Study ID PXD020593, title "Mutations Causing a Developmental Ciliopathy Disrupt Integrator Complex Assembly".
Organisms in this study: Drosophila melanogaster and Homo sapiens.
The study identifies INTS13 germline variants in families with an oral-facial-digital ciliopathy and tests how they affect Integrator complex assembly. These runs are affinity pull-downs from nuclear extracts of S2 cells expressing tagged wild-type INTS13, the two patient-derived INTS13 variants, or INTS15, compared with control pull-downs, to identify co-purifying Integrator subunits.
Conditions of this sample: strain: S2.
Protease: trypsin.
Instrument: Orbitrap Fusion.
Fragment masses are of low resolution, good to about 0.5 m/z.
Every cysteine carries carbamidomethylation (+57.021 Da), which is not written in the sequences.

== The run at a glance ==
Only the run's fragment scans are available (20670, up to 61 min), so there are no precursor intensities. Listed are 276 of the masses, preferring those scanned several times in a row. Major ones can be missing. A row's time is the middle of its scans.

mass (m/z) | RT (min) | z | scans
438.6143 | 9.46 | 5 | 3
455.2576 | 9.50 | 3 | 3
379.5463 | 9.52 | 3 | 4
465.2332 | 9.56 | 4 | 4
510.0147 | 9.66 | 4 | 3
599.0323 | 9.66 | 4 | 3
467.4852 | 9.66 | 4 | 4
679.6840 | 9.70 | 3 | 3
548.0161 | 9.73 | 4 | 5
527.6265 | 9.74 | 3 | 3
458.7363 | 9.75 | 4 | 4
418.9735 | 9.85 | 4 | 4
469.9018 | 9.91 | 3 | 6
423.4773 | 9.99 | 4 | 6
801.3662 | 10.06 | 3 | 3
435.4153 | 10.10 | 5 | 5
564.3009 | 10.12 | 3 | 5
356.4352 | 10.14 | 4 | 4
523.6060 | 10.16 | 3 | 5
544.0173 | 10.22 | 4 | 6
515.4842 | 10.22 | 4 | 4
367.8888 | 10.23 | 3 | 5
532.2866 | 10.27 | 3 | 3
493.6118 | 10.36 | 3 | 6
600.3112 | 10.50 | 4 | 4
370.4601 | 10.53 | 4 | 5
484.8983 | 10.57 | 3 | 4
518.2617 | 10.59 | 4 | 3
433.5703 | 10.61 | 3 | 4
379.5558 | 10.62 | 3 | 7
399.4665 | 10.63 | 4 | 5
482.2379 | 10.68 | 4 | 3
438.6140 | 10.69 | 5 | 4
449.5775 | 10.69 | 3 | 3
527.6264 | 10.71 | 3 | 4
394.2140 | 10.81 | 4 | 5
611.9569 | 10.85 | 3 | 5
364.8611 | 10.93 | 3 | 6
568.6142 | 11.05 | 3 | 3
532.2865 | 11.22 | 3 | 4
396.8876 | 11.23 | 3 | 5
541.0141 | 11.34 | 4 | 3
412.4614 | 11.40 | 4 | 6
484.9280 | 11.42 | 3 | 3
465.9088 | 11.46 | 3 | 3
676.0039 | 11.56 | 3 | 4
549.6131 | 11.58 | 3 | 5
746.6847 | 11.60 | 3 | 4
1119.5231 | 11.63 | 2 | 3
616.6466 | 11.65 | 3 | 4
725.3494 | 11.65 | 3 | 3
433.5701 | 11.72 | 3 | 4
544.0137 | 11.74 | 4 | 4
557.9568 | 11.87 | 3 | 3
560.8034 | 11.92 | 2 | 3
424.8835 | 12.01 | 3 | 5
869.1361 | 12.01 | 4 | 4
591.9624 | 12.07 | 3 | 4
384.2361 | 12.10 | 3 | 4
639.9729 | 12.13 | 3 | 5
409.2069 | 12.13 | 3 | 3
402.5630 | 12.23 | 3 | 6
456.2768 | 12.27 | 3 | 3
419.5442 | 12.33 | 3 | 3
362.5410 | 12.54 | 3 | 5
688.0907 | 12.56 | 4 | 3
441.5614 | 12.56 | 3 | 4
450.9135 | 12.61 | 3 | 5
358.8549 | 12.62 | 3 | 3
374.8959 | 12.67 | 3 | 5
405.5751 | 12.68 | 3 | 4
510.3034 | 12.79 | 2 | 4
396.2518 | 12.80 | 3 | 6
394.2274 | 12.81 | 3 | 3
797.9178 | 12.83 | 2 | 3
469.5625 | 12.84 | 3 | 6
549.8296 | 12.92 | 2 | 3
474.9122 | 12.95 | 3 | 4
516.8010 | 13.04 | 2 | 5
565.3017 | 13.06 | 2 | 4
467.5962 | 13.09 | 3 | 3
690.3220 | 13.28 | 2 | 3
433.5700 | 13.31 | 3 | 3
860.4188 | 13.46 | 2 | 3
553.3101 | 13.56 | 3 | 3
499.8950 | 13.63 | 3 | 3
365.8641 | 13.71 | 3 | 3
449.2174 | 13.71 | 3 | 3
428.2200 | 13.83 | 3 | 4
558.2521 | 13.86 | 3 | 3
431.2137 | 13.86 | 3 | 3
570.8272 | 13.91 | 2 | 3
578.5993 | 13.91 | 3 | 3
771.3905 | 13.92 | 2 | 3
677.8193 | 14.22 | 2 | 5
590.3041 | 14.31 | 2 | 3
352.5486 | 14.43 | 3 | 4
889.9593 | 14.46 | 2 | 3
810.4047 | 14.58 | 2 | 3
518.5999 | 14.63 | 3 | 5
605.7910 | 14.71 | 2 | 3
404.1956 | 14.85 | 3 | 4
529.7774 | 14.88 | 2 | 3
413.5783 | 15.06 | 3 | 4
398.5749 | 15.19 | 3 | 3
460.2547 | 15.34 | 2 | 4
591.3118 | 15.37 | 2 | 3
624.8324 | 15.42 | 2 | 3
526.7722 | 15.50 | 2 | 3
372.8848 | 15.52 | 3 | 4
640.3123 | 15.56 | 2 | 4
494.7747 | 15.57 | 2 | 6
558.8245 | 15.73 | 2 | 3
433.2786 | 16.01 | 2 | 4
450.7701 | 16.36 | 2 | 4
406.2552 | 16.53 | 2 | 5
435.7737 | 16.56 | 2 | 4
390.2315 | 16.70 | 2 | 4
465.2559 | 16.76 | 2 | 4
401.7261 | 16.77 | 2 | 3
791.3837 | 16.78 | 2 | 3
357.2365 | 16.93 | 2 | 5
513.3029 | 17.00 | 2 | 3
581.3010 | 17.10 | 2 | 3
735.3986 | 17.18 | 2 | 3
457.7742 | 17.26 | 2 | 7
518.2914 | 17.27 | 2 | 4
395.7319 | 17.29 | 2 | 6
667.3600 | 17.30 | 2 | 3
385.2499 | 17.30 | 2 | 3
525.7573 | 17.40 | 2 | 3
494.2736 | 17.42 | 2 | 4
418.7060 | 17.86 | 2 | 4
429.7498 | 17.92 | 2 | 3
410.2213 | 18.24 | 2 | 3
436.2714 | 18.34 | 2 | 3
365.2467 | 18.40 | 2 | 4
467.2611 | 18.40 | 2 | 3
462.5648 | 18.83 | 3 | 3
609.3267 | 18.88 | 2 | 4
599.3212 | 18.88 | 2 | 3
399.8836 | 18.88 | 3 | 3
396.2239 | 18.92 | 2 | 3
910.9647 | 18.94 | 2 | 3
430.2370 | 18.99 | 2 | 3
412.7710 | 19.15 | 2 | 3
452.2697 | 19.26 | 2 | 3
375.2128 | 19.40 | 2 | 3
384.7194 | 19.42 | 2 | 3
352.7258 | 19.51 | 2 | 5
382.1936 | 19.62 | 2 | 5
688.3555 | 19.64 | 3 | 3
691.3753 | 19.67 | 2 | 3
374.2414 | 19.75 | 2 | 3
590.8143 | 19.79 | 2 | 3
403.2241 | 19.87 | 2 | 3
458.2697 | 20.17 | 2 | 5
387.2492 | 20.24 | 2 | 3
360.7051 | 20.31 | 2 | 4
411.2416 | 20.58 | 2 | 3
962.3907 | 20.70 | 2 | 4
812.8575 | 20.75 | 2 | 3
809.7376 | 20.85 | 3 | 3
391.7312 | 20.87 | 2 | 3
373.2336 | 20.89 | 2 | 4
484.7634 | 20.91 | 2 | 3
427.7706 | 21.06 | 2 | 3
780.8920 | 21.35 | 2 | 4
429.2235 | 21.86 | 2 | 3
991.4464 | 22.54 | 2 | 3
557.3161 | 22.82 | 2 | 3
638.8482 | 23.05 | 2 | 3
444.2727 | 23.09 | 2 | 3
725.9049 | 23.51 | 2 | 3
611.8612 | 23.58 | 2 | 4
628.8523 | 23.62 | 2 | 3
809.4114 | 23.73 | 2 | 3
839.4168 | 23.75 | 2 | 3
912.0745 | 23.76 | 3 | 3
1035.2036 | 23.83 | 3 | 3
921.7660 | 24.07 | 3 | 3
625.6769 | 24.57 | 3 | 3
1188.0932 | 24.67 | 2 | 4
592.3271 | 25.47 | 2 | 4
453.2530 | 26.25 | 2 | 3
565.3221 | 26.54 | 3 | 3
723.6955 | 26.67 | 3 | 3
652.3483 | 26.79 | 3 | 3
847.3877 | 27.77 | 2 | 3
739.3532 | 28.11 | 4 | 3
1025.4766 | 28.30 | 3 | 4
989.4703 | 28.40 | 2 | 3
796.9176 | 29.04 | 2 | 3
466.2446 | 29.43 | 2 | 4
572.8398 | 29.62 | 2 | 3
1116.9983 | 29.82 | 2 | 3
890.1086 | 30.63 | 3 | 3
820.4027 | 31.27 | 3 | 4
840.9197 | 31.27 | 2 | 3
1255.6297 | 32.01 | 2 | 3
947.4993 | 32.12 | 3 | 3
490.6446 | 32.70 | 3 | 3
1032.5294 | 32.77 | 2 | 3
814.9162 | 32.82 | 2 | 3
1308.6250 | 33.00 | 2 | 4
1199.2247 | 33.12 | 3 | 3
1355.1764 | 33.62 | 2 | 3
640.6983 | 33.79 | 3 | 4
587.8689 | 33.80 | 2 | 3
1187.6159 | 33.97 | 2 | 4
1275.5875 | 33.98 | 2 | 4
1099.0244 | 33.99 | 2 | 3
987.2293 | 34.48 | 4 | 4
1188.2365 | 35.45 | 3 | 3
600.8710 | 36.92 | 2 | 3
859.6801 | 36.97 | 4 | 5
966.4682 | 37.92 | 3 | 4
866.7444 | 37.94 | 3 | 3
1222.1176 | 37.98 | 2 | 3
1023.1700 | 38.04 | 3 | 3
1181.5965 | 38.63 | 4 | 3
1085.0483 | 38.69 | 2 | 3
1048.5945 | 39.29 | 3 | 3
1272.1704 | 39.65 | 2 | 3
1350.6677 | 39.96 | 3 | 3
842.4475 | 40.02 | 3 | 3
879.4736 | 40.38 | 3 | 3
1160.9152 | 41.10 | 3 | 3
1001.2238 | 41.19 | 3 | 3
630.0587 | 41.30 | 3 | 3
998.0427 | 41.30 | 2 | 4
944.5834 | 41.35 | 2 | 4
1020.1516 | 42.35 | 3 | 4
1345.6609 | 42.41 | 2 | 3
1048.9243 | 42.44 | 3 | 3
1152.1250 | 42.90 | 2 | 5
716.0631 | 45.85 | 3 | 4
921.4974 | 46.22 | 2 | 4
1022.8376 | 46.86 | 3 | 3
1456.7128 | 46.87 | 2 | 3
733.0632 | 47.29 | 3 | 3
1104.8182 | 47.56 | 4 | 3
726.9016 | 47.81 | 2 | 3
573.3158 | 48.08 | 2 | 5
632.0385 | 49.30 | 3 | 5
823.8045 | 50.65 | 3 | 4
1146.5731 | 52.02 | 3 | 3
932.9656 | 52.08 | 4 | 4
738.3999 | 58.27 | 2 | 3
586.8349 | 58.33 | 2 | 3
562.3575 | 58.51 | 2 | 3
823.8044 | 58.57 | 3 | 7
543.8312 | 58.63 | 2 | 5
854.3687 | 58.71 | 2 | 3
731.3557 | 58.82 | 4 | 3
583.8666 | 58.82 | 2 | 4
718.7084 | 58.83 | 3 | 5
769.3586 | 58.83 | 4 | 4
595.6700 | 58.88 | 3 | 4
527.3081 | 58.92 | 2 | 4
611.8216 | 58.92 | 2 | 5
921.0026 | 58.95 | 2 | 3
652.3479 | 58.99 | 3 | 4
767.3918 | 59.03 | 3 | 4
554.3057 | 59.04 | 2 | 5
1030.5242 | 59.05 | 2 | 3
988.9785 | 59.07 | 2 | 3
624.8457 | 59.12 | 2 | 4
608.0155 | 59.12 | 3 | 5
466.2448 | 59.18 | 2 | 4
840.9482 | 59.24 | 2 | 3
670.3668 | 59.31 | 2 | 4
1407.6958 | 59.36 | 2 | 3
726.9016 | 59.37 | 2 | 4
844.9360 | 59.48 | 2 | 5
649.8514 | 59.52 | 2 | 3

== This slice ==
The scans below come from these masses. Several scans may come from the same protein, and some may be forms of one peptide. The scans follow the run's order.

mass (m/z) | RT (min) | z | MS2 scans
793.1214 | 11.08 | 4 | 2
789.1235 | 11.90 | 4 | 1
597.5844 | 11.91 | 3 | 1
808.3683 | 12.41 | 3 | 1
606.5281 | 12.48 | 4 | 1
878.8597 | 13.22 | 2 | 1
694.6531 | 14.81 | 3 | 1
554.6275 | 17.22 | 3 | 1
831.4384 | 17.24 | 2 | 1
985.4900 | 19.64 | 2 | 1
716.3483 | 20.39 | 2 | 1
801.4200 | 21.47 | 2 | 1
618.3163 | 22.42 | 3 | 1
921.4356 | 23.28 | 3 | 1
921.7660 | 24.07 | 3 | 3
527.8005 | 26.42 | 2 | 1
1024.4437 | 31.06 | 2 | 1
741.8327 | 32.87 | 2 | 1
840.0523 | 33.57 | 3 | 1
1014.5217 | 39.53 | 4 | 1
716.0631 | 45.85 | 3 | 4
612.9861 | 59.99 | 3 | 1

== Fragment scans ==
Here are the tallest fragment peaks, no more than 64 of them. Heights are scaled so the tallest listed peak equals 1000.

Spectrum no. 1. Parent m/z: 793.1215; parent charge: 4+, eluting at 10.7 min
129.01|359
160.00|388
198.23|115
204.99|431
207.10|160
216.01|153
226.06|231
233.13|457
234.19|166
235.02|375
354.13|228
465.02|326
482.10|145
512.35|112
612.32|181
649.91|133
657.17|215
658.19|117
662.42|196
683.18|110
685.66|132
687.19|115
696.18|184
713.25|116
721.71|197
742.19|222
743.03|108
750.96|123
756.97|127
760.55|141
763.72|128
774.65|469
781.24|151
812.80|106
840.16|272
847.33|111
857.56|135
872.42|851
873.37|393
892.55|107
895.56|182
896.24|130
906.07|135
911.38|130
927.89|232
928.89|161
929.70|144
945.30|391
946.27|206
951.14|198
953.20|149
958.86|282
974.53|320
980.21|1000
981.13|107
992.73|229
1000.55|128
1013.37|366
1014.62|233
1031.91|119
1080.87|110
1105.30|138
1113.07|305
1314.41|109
Candidate: MTSGSKPQQPQQQPVPHPSASNSSASGM(ox)SSK (confidence 90%)
From: Cyclin-T (CycT, O96433)
Fragment ions: 129.01 (y1-H2O), 204.99 (a2), 233.13 (b2), 235.02 (y4++), 612.32 (y6), 649.91 (b12++), 683.18 (y7), 774.65 (y16++), 857.56 (y9), 872.42 (y18++), 945.30 (b9), 946.27 (b9 M+1), 980.21 (y29+++), 1000.55 (y20++), 1113.07 (y22++)

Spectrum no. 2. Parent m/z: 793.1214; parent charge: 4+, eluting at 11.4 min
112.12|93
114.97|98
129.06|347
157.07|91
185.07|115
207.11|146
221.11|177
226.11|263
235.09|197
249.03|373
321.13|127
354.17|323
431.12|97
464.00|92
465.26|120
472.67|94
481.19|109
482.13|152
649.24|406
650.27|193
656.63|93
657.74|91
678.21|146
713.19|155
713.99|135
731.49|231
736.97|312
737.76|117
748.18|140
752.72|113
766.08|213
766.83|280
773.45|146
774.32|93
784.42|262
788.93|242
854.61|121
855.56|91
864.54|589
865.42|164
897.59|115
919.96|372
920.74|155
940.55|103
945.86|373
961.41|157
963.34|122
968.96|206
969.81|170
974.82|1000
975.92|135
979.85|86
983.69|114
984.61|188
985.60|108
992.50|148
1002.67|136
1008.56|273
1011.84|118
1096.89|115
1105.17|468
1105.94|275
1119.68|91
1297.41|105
Candidate: M(ox)TSGSKPQQPQQQPVPHPSASNSSASGMSSK (confidence 90%)
From: Cyclin-T (CycT, O96433)
Fragment ions: 129.06 (y1-H2O), 221.11 (a2), 249.03 (b2), 321.13 (y3), 481.19 (b9++), 649.24 (y14++ or y7-H2O), 736.97 (y22+++), 766.83 (y16++), 788.93 (prec-H2O++++), 864.54 (y18++), 897.59 (y26+++), 945.86 (y28+++), 961.41 (b9), 974.82 (y29+++), 992.50 (y20++), 1008.56 (b30+++ or y30+++), 1105.17 (y22++), 1297.41 (y14)

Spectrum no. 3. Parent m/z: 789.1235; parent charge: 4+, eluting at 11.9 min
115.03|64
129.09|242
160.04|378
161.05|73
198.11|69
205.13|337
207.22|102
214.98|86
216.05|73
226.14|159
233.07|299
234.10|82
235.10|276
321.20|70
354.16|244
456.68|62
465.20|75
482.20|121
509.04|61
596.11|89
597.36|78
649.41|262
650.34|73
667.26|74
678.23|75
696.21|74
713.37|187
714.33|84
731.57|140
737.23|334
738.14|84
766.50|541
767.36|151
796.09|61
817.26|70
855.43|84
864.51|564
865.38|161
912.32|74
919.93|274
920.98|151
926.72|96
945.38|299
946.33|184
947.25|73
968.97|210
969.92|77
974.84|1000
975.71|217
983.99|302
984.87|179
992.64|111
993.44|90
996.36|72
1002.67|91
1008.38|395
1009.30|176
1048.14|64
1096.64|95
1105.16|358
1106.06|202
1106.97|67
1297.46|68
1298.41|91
Against scan 2, this peptide measures about 15.99 Da lighter. The peaks in common include that scan's y3, y14, y16++, y18++, y20++, y22++, y22+++ and y29+++. Shifted by that mass: scan 2's b2 to 233.07, b9 to 945.38.
Candidate: MTSGSKPQQPQQQPVPHPSASNSSASGMSSK (confidence 99%)
From: Cyclin-T (CycT, O96433)
Fragment ions: 129.09 (y1-H2O), 205.13 (a2), 214.98 (b2-H2O), 233.07 (b2), 321.20 (y3), 596.11 (y6), 649.41 (y14++ or y7-H2O), 667.26 (y7), 737.23 (y22+++), 766.50 (y16++), 817.26 (b8), 864.51 (y18++), 926.72 (y27+++), 945.38 (b9), 946.33 (b9 M+1), 974.84 (y29+++), 992.64 (y20++), 1008.38 (y30+++), 1105.16 (y22++), 1297.46 (y14), 1298.41 (b12)

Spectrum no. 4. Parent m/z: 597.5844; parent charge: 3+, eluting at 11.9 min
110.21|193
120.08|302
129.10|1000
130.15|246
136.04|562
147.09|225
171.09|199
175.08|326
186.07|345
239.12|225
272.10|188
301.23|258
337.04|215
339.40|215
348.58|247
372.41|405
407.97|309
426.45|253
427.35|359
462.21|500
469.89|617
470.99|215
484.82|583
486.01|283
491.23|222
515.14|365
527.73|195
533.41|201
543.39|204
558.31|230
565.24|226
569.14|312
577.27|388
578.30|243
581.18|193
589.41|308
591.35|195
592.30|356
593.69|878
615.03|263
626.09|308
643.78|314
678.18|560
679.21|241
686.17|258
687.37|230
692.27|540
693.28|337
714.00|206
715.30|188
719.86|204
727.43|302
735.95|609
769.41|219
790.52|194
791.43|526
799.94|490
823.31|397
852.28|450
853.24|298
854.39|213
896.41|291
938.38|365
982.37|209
Candidate: AQHHSYEDMDDSSIR (confidence 99%)
From: Mesoderm-expressed 2, isoform B (Mes2, Q9VNP3)
Fragment ions: 136.04 (Y immonium), 175.08 (y1), 337.04 (b3), 427.35 (b7++), 462.21 (y4), 469.89 (y8++), 484.82 (b8++), 577.27 (y5), 692.27 (y6), 823.31 (y7), 938.38 (y8)

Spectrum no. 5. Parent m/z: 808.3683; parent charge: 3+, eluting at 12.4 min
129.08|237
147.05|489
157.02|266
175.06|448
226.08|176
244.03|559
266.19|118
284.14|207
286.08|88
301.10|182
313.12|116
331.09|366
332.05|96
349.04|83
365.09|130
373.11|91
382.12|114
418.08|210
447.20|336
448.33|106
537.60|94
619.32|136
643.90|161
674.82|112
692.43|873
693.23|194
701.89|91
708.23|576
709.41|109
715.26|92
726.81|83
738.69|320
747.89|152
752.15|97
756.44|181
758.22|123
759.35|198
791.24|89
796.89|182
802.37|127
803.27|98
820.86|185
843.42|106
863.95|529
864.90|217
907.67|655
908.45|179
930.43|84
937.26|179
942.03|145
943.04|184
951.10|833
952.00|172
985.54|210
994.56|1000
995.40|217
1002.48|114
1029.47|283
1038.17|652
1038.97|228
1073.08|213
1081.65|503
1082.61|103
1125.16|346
Candidate: SSSSSSSSSQQPGRPSMPVDYHK (confidence 99%)
From: Cyclin-T (CycT, O96433)
Fragment ions: 129.08 (y1-H2O), 147.05 (y1), 157.02 (b2-H2O), 175.06 (b2), 244.03 (b3-H2O), 284.14 (y2), 331.09 (b4-H2O or y5++), 349.04 (b4), 418.08 (b5-H2O), 447.20 (y3), 448.33 (y3 M+1), 643.90 (y11++), 692.43 (y12++), 756.44 (y13++), 758.22 (y6), 802.37 (prec-H2O+++), 820.86 (y14++), 863.95 (y15++), 907.67 (y16++), 942.03 (y17-H2O++), 951.10 (y17++), 985.54 (y18-H2O++), 994.56 (y18++), 1038.17 (y19++), 1081.65 (y20++), 1125.16 (y21++)

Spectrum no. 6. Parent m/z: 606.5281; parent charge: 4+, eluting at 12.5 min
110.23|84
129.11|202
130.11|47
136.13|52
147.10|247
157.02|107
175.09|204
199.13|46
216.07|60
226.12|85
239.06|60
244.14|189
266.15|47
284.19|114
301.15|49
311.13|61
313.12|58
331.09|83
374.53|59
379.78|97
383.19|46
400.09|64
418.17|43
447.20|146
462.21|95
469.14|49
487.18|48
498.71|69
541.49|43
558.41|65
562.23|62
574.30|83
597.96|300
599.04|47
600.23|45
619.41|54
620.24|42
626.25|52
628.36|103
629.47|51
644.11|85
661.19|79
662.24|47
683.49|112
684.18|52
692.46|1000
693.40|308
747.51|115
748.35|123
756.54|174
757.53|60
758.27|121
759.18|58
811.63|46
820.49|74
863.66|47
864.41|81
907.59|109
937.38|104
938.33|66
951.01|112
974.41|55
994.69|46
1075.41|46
The same neutral mass as scan 5, at another charge and at about the same time. Recurring here: that scan's y11++, y12++, y13++, y14++, y15++, y16++, y17++ and y18++.
Candidate: SSSSSSSSSQQPGRPSMPVDYHK (confidence 99%)
From: Cyclin-T (CycT, O96433)
Fragment ions: 110.23 (H immonium), 129.11 (y1-H2O), 136.13 (Y immonium), 147.10 (y1), 157.02 (b2-H2O), 175.09 (b2), 244.14 (b3-H2O), 266.15 (y2-H2O), 284.19 (y2), 331.09 (b4-H2O), 379.78 (y6++), 418.17 (b5-H2O), 447.20 (y3), 462.21 (y12+++), 562.23 (y4), 597.96 (b13++), 644.11 (y11++), 661.19 (y5), 683.49 (y12-H2O++), 692.46 (y12++), 747.51 (y13-H2O++), 756.54 (y13++), 758.27 (y6), 759.18 (y6 M+1), 820.49 (y14++), 864.41 (y15++), 907.59 (y16++), 951.01 (y17++), 994.69 (y18++)

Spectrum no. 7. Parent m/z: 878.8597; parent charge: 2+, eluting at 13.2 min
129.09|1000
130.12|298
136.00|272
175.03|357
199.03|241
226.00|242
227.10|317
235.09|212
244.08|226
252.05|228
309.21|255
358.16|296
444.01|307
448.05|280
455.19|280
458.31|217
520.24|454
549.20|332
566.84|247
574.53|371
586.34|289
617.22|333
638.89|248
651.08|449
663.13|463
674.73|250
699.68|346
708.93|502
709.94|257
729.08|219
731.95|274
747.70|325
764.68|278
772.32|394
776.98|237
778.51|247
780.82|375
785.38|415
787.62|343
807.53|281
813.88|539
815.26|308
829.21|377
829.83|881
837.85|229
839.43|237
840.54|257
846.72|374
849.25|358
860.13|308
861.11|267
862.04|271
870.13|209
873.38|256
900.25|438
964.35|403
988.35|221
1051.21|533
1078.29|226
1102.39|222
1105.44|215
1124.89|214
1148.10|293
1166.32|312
Candidate: LNSM(ox)EDSDADNLM(ox)NR (confidence 99%)
From: Mesoderm-expressed 2, isoform B (Mes2, Q9VNP3)
Fragment ions: 175.03 (y1), 444.01 (b4-H2O), 549.20 (y4), 663.13 (y5), 849.25 (y7), 964.35 (y8), 1051.21 (y9), 1166.32 (y10)

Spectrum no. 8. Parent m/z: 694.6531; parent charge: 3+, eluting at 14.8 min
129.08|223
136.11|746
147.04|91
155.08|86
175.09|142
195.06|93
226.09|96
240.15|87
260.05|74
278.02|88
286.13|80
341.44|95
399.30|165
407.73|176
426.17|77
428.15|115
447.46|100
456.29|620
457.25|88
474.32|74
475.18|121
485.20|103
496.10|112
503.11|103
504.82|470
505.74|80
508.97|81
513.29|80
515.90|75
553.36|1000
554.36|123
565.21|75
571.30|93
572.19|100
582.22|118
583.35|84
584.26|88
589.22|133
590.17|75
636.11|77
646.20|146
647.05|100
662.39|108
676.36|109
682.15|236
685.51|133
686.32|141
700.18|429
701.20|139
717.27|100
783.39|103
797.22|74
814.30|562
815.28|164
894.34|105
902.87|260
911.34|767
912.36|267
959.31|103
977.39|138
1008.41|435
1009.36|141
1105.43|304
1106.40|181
Candidate: GGYPGASN(deam)GSQPPPPAGYGGHR (confidence 35%) / GGYPGASNGSQ(deam)PPPPAGYGGHR (confidence 5%)
From: Cyclin-T (CycT, O96433), if the peptide is right
Fragment ions for the leading candidate: 136.11 (Y immonium), 175.09 (y1), 260.05 (b3-H2O), 278.02 (b3), 407.73 (y8++), 426.17 (y4), 456.29 (y9++), 475.18 (a6), 485.20 (b6-H2O), 503.11 (b6), 504.82 (y10++), 553.36 (y11++), 572.19 (b7-H2O or y5-NH3), 589.22 (y5), 646.20 (y6), 717.27 (y7), 797.22 (y8-NH3), 814.30 (y8), 815.28 (y8 M+1), 902.87 (y19++), 911.34 (y9), 912.36 (y9 M+1), 959.31 (b11-H2O), 977.39 (b11), 1008.41 (y10), 1009.36 (y10 M+1), 1105.43 (y11), 1106.40 (y11 M+1)

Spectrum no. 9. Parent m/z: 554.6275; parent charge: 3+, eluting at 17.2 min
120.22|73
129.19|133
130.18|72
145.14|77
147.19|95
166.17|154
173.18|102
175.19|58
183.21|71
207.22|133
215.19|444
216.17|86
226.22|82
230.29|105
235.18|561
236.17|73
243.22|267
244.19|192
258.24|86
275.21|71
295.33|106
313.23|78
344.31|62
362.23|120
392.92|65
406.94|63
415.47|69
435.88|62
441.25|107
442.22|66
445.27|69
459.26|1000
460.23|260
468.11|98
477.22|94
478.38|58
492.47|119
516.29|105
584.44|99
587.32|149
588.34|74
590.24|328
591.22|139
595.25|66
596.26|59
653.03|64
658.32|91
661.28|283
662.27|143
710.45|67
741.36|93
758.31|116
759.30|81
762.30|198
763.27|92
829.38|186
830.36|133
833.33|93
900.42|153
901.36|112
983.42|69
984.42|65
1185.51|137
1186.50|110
Candidate: LEPHPLAAATAMPSQK (confidence 99%)
From: Mesoderm-expressed 2, isoform B (Mes2, Q9VNP3)
Fragment ions: 147.19 (y1), 215.19 (a2), 230.29 (y4++ or b4-H2O++), 243.22 (b2), 275.21 (y2), 362.23 (y3), 459.26 (y4), 460.23 (y4 M+1), 477.22 (b4), 584.44 (y12-H2O++), 590.24 (y5), 591.22 (y5 M+1), 661.28 (y6), 662.27 (y6 M+1), 710.45 (y14++), 758.31 (b7 or b15++), 762.30 (y7), 763.27 (y7 M+1), 829.38 (b8), 833.33 (y8), 900.42 (b9), 901.36 (b9 M+1), 983.42 (b10-H2O), 1185.51 (y12 or b12-H2O)

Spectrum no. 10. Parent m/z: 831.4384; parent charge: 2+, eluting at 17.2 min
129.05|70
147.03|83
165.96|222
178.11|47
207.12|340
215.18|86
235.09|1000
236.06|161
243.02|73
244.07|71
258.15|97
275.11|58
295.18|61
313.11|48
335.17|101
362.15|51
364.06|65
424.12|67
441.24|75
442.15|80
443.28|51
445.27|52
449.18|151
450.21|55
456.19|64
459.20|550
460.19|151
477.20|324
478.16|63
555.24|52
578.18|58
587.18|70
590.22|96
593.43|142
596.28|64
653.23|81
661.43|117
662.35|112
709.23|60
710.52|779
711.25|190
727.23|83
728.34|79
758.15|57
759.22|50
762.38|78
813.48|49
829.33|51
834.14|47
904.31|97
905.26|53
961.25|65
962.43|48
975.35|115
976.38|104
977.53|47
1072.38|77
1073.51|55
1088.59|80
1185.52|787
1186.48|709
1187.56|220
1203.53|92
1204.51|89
Same neutral mass as scan 9, at another charge and at about the same time. The peaks in common include scan 9's b8, y1, y2, y3, y4, y5, y7 and y14++.
Candidate: LEPHPLAAATAMPSQK (confidence 99%)
From: Mesoderm-expressed 2, isoform B (Mes2, Q9VNP3)
Fragment ions: 129.05 (y1-H2O), 147.03 (y1), 215.18 (a2), 243.02 (b2), 258.15 (y2-NH3), 275.11 (y2), 362.15 (y3), 441.24 (y4-H2O), 442.15 (y4-NH3), 449.18 (a4), 459.20 (y4), 460.19 (y4 M+1), 477.20 (b4), 478.16 (b4 M+1), 590.22 (y5), 593.43 (y12++ or b12-H2O++), 710.52 (y14++), 762.38 (y7), 829.33 (b8), 904.31 (y9), 905.26 (y9 M+1), 975.35 (y10), 1072.38 (b11), 1073.51 (b11 M+1), 1088.59 (y11), 1185.52 (y12), 1186.48 (y12 M+1), 1203.53 (b12)

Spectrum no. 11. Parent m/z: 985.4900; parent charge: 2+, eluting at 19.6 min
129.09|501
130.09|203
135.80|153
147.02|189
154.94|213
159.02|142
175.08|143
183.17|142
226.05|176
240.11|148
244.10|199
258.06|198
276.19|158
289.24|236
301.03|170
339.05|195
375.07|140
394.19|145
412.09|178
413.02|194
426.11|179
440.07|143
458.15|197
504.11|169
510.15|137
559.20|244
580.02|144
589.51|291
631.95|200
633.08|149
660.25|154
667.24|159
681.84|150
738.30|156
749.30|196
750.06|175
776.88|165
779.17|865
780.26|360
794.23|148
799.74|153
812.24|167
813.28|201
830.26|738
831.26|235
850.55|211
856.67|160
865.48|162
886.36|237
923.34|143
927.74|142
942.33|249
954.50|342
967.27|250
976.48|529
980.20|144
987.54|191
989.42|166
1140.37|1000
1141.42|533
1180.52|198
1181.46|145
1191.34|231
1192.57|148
Candidate: KLDTTTGLPTYPNYEEK (confidence 98%)
From: Cyclin-T (CycT, O96433)
Fragment ions: 129.09 (y1-H2O), 135.80 (Y immonium), 147.02 (y1), 339.05 (b3-H2O), 440.07 (b4-H2O), 458.15 (b4), 559.20 (b5), 660.25 (b6), 779.17 (y6), 780.26 (y6 M+1), 812.24 (b8-H2O), 813.28 (b8-NH3), 830.26 (b8), 831.26 (b8 M+1), 942.33 (y7), 976.48 (prec-H2O++), 1140.37 (y9), 1141.42 (y9 M+1), 1191.34 (b11)

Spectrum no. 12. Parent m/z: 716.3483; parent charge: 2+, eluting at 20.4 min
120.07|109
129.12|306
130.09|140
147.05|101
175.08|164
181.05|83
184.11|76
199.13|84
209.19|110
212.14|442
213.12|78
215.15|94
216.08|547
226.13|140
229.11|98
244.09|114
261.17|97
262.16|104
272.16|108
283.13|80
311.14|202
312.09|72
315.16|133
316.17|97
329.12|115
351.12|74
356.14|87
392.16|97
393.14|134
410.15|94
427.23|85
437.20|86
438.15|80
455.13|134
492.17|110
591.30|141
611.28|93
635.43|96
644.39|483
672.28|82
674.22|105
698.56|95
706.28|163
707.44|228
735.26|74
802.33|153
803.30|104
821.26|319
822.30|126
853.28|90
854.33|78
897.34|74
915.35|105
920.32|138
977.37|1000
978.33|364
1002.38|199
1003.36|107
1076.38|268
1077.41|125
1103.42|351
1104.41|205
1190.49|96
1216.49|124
Candidate: GSPNVGVDDVVMSR (confidence 99%)
From: Mesoderm-expressed 2, isoform B (Mes2, Q9VNP3)
Fragment ions: 175.08 (y1), 244.09 (y2-H2O), 262.16 (y2), 356.14 (b4), 393.14 (y3), 427.23 (a5), 437.20 (b5-H2O), 455.13 (b5), 492.17 (y4), 591.30 (y5), 611.28 (b7), 644.39 (y12++), 706.28 (y6), 707.44 (prec-H2O++), 821.26 (y7), 822.30 (y7 M+1), 920.32 (y8), 977.37 (y9), 978.33 (y9 M+1), 1076.38 (y10), 1077.41 (y10 M+1), 1190.49 (y11)

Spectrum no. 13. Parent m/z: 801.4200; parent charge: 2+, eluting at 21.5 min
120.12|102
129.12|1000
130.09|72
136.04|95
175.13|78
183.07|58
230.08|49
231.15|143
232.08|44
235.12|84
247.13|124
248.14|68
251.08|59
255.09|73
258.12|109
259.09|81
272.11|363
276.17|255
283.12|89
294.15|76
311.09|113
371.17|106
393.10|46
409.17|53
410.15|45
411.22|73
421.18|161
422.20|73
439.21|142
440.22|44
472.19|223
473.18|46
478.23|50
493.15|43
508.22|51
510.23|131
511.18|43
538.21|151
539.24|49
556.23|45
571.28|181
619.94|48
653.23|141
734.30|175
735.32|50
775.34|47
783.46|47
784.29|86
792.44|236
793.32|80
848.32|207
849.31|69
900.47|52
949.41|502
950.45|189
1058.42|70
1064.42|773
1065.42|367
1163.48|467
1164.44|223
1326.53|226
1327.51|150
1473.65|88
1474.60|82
Candidate: KFYVDTNYVTVPR (confidence 99%)
From: Brahma associated protein 55kD (Bap55, Q7K012)
Fragment ions: 120.12 (F immonium), 136.04 (Y immonium), 175.13 (y1), 255.09 (y2-NH3), 258.12 (b2-H2O), 272.11 (y2), 276.17 (b2), 371.17 (y3), 411.22 (a3), 421.18 (b3-H2O), 439.21 (b3), 440.22 (b3 M+1), 472.19 (y4), 473.18 (y4 M+1), 510.23 (a4), 538.21 (b4), 539.24 (b4 M+1), 571.28 (y5), 653.23 (b5), 734.30 (y6), 735.32 (y6 M+1), 792.44 (prec-H2O++), 848.32 (y7), 849.31 (y7 M+1), 949.41 (y8), 950.45 (y8 M+1), 1064.42 (y9), 1065.42 (y9 M+1), 1163.48 (y10), 1164.44 (y10 M+1), 1326.53 (y11), 1327.51 (y11 M+1), 1473.65 (y12), 1474.60 (y12 M+1)

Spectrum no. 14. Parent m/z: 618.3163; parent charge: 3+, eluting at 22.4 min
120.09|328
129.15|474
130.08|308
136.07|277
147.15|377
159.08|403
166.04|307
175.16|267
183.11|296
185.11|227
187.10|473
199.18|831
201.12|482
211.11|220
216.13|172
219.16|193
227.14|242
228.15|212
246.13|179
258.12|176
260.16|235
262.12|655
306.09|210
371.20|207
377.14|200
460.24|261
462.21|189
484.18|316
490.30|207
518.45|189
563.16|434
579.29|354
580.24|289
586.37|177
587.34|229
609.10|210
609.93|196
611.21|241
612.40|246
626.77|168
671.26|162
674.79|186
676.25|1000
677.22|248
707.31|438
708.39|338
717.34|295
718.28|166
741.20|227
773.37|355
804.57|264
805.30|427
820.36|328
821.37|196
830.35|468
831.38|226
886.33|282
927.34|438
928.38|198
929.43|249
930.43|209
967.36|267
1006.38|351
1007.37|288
Candidate: LIQM(ox)VHDNPILWDSR (confidence 99%)
From: Mesoderm-expressed 2, isoform B (Mes2, Q9VNP3)
Fragment ions: 159.08 (W immonium), 175.16 (y1), 199.18 (a2), 227.14 (b2), 262.12 (y2), 377.14 (y3), 484.18 (b8++), 563.16 (y4), 612.40 (prec-H2O+++), 626.77 (y10++), 676.25 (y5), 677.22 (y5 M+1), 886.33 (y7), 967.36 (b8)

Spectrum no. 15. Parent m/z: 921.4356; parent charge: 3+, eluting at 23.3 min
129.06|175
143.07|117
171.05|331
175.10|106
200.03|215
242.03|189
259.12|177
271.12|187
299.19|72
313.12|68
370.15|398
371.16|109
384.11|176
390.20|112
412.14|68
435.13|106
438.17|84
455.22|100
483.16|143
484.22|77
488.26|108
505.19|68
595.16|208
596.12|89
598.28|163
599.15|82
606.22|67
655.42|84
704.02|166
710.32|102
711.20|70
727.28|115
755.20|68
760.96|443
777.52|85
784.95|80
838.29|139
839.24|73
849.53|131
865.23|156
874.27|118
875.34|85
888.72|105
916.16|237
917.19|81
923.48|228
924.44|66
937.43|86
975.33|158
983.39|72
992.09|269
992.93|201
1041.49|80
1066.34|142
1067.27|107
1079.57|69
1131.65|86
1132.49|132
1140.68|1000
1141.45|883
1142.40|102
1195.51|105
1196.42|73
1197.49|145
Candidate: VAAQIPTVHYEFPNGYHQDFGSER (confidence 99%)
From: Brahma associated protein 55kD (Bap55, Q7K012)
Fragment ions: 143.07 (a2), 171.05 (b2), 175.10 (y1), 242.03 (b3), 370.15 (b4), 371.16 (b4 M+1), 455.22 (a5), 483.16 (b5), 488.26 (y8++), 595.16 (y5), 596.12 (y5 M+1), 598.28 (y10++), 655.42 (y11++), 704.02 (y12++), 710.32 (y6), 727.28 (b13++), 760.96 (y19+++), 777.52 (y13++), 838.29 (y7), 839.24 (y7 M+1), 923.48 (y15++), 975.33 (y8), 992.09 (y16++), 1041.49 (y17++), 1140.68 (y19++), 1195.51 (y10), 1196.42 (y10 M+1), 1197.49 (y20++)

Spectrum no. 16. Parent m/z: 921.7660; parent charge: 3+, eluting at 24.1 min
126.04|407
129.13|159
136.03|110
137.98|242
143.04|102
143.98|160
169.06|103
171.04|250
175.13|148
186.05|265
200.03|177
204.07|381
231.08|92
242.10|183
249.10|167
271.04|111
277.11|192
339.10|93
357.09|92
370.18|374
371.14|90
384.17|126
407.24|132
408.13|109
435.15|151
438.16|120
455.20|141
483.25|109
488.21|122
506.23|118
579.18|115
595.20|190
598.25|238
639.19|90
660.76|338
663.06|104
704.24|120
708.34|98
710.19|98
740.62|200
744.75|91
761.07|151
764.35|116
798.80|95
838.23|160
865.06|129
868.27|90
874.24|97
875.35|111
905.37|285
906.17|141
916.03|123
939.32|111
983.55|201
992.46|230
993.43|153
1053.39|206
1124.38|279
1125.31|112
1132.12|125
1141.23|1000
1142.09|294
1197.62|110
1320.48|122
Against scan 15, the neutral mass is about 0.99 Da heavier. Shared peaks include that scan's y5, y6, y7, y8++, y10++, y12++, y16++ and y20++.
Candidate: VAAQIPTVHYEFPN(deam)GYHQDFGSER (confidence 95%)
From: Brahma associated protein 55kD (Bap55, Q7K012)
Fragment ions: 136.03 (Y immonium), 143.04 (a2), 171.04 (b2), 175.13 (y1), 242.10 (b3), 370.18 (b4), 371.14 (b4 M+1), 455.20 (a5), 483.25 (b5), 488.21 (y8++), 595.20 (y5), 598.25 (y10++), 704.24 (y12++), 710.19 (y6), 838.23 (y7), 916.03 (prec-H2O+++), 983.55 (y16-H2O++), 992.46 (y16++), 1132.12 (y19-H2O++), 1141.23 (y19++), 1197.62 (y20++)

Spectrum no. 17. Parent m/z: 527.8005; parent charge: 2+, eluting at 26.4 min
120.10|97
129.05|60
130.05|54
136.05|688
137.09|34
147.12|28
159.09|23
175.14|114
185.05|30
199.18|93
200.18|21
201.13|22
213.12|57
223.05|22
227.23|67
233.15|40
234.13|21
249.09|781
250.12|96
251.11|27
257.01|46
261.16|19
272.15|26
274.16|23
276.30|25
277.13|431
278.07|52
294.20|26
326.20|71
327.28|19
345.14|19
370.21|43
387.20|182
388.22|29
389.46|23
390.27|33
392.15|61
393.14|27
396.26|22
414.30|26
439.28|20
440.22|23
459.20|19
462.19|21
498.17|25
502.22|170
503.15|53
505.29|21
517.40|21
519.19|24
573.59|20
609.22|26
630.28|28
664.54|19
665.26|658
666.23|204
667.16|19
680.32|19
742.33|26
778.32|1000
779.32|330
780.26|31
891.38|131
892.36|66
Candidate: YLIYDIVR (confidence 99%)
From: mRNA-capping enzyme (mRNA-cap, Q9VY44)
Fragment ions: 175.14 (y1), 249.09 (a2), 274.16 (y2), 277.13 (b2), 370.21 (y3-NH3), 387.20 (y3), 388.22 (y3 M+1), 502.22 (y4), 503.15 (y4 M+1), 665.26 (y5), 666.23 (y5 M+1), 778.32 (y6), 779.32 (y6 M+1), 891.38 (y7), 892.36 (y7 M+1)

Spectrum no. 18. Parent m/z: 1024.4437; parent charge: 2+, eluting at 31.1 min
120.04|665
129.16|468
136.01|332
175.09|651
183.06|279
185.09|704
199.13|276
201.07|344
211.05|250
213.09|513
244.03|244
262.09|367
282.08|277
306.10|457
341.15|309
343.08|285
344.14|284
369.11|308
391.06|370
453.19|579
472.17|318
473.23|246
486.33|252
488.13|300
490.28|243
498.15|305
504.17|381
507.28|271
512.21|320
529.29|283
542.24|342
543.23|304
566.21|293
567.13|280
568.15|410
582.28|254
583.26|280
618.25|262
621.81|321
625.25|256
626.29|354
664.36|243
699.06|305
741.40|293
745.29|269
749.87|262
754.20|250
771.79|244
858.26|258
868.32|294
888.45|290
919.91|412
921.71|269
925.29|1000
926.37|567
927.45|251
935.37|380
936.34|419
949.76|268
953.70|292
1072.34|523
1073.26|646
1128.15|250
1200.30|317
Candidate: IVECTMNQFGNWDFMR (confidence 99%)
From: mRNA-capping enzyme (mRNA-cap, Q9VY44)
Fragment ions: 120.04 (F immonium), 175.09 (y1), 185.09 (a2), 213.09 (b2), 306.10 (y2), 453.19 (y3), 568.15 (y4), 754.20 (y5), 868.32 (y6), 925.29 (y7), 926.37 (y7 M+1), 1072.34 (y8), 1200.30 (y9)

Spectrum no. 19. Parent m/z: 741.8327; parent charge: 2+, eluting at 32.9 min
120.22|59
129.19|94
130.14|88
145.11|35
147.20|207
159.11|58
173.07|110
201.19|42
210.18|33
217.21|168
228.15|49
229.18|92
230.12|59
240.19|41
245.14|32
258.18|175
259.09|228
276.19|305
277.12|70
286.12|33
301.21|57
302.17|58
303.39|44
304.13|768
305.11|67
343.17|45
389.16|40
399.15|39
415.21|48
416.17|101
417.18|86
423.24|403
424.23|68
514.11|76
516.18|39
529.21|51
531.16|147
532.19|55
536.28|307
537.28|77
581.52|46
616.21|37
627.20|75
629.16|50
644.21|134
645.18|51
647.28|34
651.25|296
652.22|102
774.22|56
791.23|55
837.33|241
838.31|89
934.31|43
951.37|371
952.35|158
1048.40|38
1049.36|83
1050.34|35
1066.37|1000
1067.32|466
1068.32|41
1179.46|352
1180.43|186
Candidate: DGMIDNWDLFEK (confidence 99%)
From: Brahma associated protein 55kD (Bap55, Q7K012)
Fragment ions: 120.22 (F immonium), 129.19 (y1-H2O), 145.11 (a2), 147.20 (y1), 159.11 (W immonium), 173.07 (b2), 258.18 (y2-H2O), 259.09 (y2-NH3), 276.19 (y2), 286.12 (b3-H2O), 304.13 (b3), 389.16 (a4), 399.15 (b4-H2O), 423.24 (y3), 424.23 (y3 M+1), 514.11 (b5-H2O), 536.28 (y4), 537.28 (y4 M+1), 629.16 (b6-NH3), 651.25 (y5), 652.22 (y5 M+1), 837.33 (y6), 838.31 (y6 M+1), 951.37 (y7), 952.35 (y7 M+1), 1048.40 (y8-H2O), 1049.36 (y8-NH3), 1050.34 (y8-NH3 M+1), 1066.37 (y8), 1067.32 (y8 M+1), 1179.46 (y9), 1180.43 (y9 M+1)

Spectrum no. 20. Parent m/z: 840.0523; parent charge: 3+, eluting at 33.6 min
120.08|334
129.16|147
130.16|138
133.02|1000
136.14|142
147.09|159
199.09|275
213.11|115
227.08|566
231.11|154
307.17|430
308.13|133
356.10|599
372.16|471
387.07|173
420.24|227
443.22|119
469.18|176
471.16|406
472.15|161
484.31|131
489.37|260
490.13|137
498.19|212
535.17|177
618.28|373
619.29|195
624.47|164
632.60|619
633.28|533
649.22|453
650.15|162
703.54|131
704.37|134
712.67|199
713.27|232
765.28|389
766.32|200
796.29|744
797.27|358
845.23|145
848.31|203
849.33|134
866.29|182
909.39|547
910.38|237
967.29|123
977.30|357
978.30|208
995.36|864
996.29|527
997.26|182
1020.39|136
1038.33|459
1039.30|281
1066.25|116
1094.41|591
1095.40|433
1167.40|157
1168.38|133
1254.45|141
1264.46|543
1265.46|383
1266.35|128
Candidate: YAHVFFTEVCPEELFNDLCK (confidence 99%)
From: Protein ROP (Rop, Q07327)
Fragment ions: 120.08 (F immonium), 147.09 (y1), 307.17 (y2), 372.16 (b3), 420.24 (y3), 471.16 (b4), 472.15 (b4 M+1), 498.19 (b8++), 535.17 (y4), 618.28 (b5), 619.29 (b5 M+1), 632.60 (y10++), 649.22 (y5), 650.15 (y5 M+1), 713.27 (y11++), 765.28 (b6), 766.32 (b6 M+1), 796.29 (y6), 797.27 (y6 M+1), 848.31 (b7-H2O), 849.33 (b7-H2O M+1), 866.29 (b7), 909.39 (y7), 910.38 (y7 M+1), 995.36 (b8), 996.29 (b8 M+1), 1020.39 (y8-H2O), 1038.33 (y8), 1039.30 (y8 M+1), 1094.41 (b9), 1095.40 (b9 M+1), 1167.40 (y9), 1168.38 (y9 M+1), 1254.45 (b10), 1264.46 (y10), 1265.46 (y10 M+1)

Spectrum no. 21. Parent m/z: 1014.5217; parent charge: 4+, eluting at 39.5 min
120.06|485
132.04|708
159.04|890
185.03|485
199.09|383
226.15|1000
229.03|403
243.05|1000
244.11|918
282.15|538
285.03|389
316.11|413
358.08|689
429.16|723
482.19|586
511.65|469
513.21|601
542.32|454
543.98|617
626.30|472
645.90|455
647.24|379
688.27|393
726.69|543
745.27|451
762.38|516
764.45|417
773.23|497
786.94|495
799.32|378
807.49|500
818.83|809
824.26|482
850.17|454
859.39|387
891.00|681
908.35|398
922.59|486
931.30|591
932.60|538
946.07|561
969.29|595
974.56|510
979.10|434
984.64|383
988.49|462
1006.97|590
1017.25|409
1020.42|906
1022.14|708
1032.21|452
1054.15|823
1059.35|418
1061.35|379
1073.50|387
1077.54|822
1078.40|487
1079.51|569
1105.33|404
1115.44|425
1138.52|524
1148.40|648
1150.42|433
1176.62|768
Candidate: NQDATIYAGGLDDKVSETLLWELFVQAGPVVNVHMPK (confidence 90%)
From: Splicing factor 3B subunit 4 (Spx, Q9W424)
Fragment ions: 120.06 (F immonium), 159.04 (W immonium), 226.15 (y2-H2O), 243.05 (b2), 244.11 (y2), 358.08 (b3), 429.16 (b4), 824.26 (y7), 1020.42 (y9), 1077.54 (y10), 1078.40 (y10 M+1)

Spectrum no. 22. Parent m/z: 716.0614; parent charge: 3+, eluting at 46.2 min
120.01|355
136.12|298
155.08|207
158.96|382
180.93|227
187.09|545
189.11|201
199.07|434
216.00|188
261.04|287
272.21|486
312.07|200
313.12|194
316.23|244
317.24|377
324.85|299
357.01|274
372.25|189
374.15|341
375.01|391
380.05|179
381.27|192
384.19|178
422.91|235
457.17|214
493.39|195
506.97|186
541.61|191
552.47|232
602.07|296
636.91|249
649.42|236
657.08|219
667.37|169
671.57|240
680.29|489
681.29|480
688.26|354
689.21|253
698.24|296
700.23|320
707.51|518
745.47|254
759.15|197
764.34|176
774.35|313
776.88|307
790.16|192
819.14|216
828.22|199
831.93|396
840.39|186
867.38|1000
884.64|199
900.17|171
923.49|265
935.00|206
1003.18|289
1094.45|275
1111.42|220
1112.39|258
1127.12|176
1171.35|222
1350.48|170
Candidate: not identified

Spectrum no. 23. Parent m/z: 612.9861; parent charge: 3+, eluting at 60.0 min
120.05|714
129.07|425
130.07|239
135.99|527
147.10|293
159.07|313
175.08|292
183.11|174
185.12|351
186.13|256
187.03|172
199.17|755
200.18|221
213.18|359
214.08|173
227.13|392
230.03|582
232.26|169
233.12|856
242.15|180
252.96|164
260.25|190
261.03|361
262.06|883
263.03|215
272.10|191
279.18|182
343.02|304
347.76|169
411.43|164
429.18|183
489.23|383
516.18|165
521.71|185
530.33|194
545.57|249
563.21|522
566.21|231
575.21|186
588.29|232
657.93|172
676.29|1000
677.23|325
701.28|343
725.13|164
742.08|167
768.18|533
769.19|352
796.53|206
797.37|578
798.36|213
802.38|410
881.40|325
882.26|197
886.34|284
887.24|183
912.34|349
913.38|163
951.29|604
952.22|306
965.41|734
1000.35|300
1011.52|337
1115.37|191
Relative to scan 14, the neutral mass is about 15.99 Da lighter. The peaks in common include that scan's b2, y1, y2, y4, y5 and y7. Moved by the same mass: that scan's b8 to 951.29.
Candidate: LIQMVHDNPILWDSR (confidence 99%)
From: Mesoderm-expressed 2, isoform B (Mes2, Q9VNP3)
Fragment ions: 159.07 (W immonium), 175.08 (y1), 199.17 (a2), 227.13 (b2), 262.06 (y2), 516.18 (b9-NH3++ or b9-H2O++), 563.21 (y4), 676.29 (y5), 677.23 (y5 M+1), 742.08 (y12++), 886.34 (y7), 887.24 (y7 M+1), 951.29 (b8), 952.22 (b8 M+1), 1000.35 (y8), 1115.37 (y9)

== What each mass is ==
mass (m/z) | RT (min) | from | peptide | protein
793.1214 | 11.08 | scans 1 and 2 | MTSGSKPQQPQQQPVPHPSASNSSASGM(ox)SSK | CycT
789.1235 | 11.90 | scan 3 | MTSGSKPQQPQQQPVPHPSASNSSASGMSSK | CycT
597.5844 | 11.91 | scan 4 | AQHHSYEDMDDSSIR | Mes2
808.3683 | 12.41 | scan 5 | SSSSSSSSSQQPGRPSMPVDYHK | CycT
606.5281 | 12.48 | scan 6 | SSSSSSSSSQQPGRPSMPVDYHK | CycT
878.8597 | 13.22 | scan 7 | LNSM(ox)EDSDADNLM(ox)NR | Mes2
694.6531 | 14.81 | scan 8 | GGYPGASN(deam)GSQPPPPAGYGGHR (only a guess) | CycT, if the peptide is right
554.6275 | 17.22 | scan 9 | LEPHPLAAATAMPSQK | Mes2
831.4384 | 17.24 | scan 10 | LEPHPLAAATAMPSQK | Mes2
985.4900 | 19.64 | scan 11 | KLDTTTGLPTYPNYEEK | CycT
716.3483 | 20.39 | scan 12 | GSPNVGVDDVVMSR | Mes2
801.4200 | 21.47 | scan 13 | KFYVDTNYVTVPR | Bap55
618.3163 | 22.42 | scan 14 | LIQM(ox)VHDNPILWDSR | Mes2
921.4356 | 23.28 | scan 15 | VAAQIPTVHYEFPNGYHQDFGSER | Bap55
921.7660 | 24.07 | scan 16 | VAAQIPTVHYEFPN(deam)GYHQDFGSER | Bap55
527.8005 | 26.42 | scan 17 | YLIYDIVR | mRNA-cap
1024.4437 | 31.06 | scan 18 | IVECTMNQFGNWDFMR | mRNA-cap
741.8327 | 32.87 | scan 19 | DGMIDNWDLFEK | Bap55
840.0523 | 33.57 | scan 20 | YAHVFFTEVCPEELFNDLCK | Rop
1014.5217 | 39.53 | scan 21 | NQDATIYAGGLDDKVSETLLWELFVQAGPVVNVHMPK | Spx
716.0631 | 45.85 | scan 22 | unlabelled | -
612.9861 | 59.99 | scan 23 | LIQMVHDNPILWDSR | Mes2

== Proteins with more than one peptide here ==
- Scans 1, 2, 3, 5, 6 and 11: 3 peptides of Cyclin-T (CycT, O96433). These scans cover residues 441-463, 483-513 and 756-772 of its 1097 residues. Scan 8 may belong here too.
- Scans 4, 7, 9, 10, 12, 14 and 23: 5 peptides of Mesoderm-expressed 2, isoform B (Mes2, Q9VNP3). These scans cover residues 33-48, 63-77, 272-286, 321-334 and 407-421 of its 437 residues.
- Scans 13, 15, 16 and 19: 3 peptides of Brahma associated protein 55kD (Bap55, Q7K012). These scans cover residues 72-84, 95-106 and 283-306 of its 425 residues.
- Scans 17 and 18: 2 peptides of mRNA-capping enzyme (mRNA-cap, Q9VY44). These scans cover residues 394-401 and 552-567 of its 649 residues.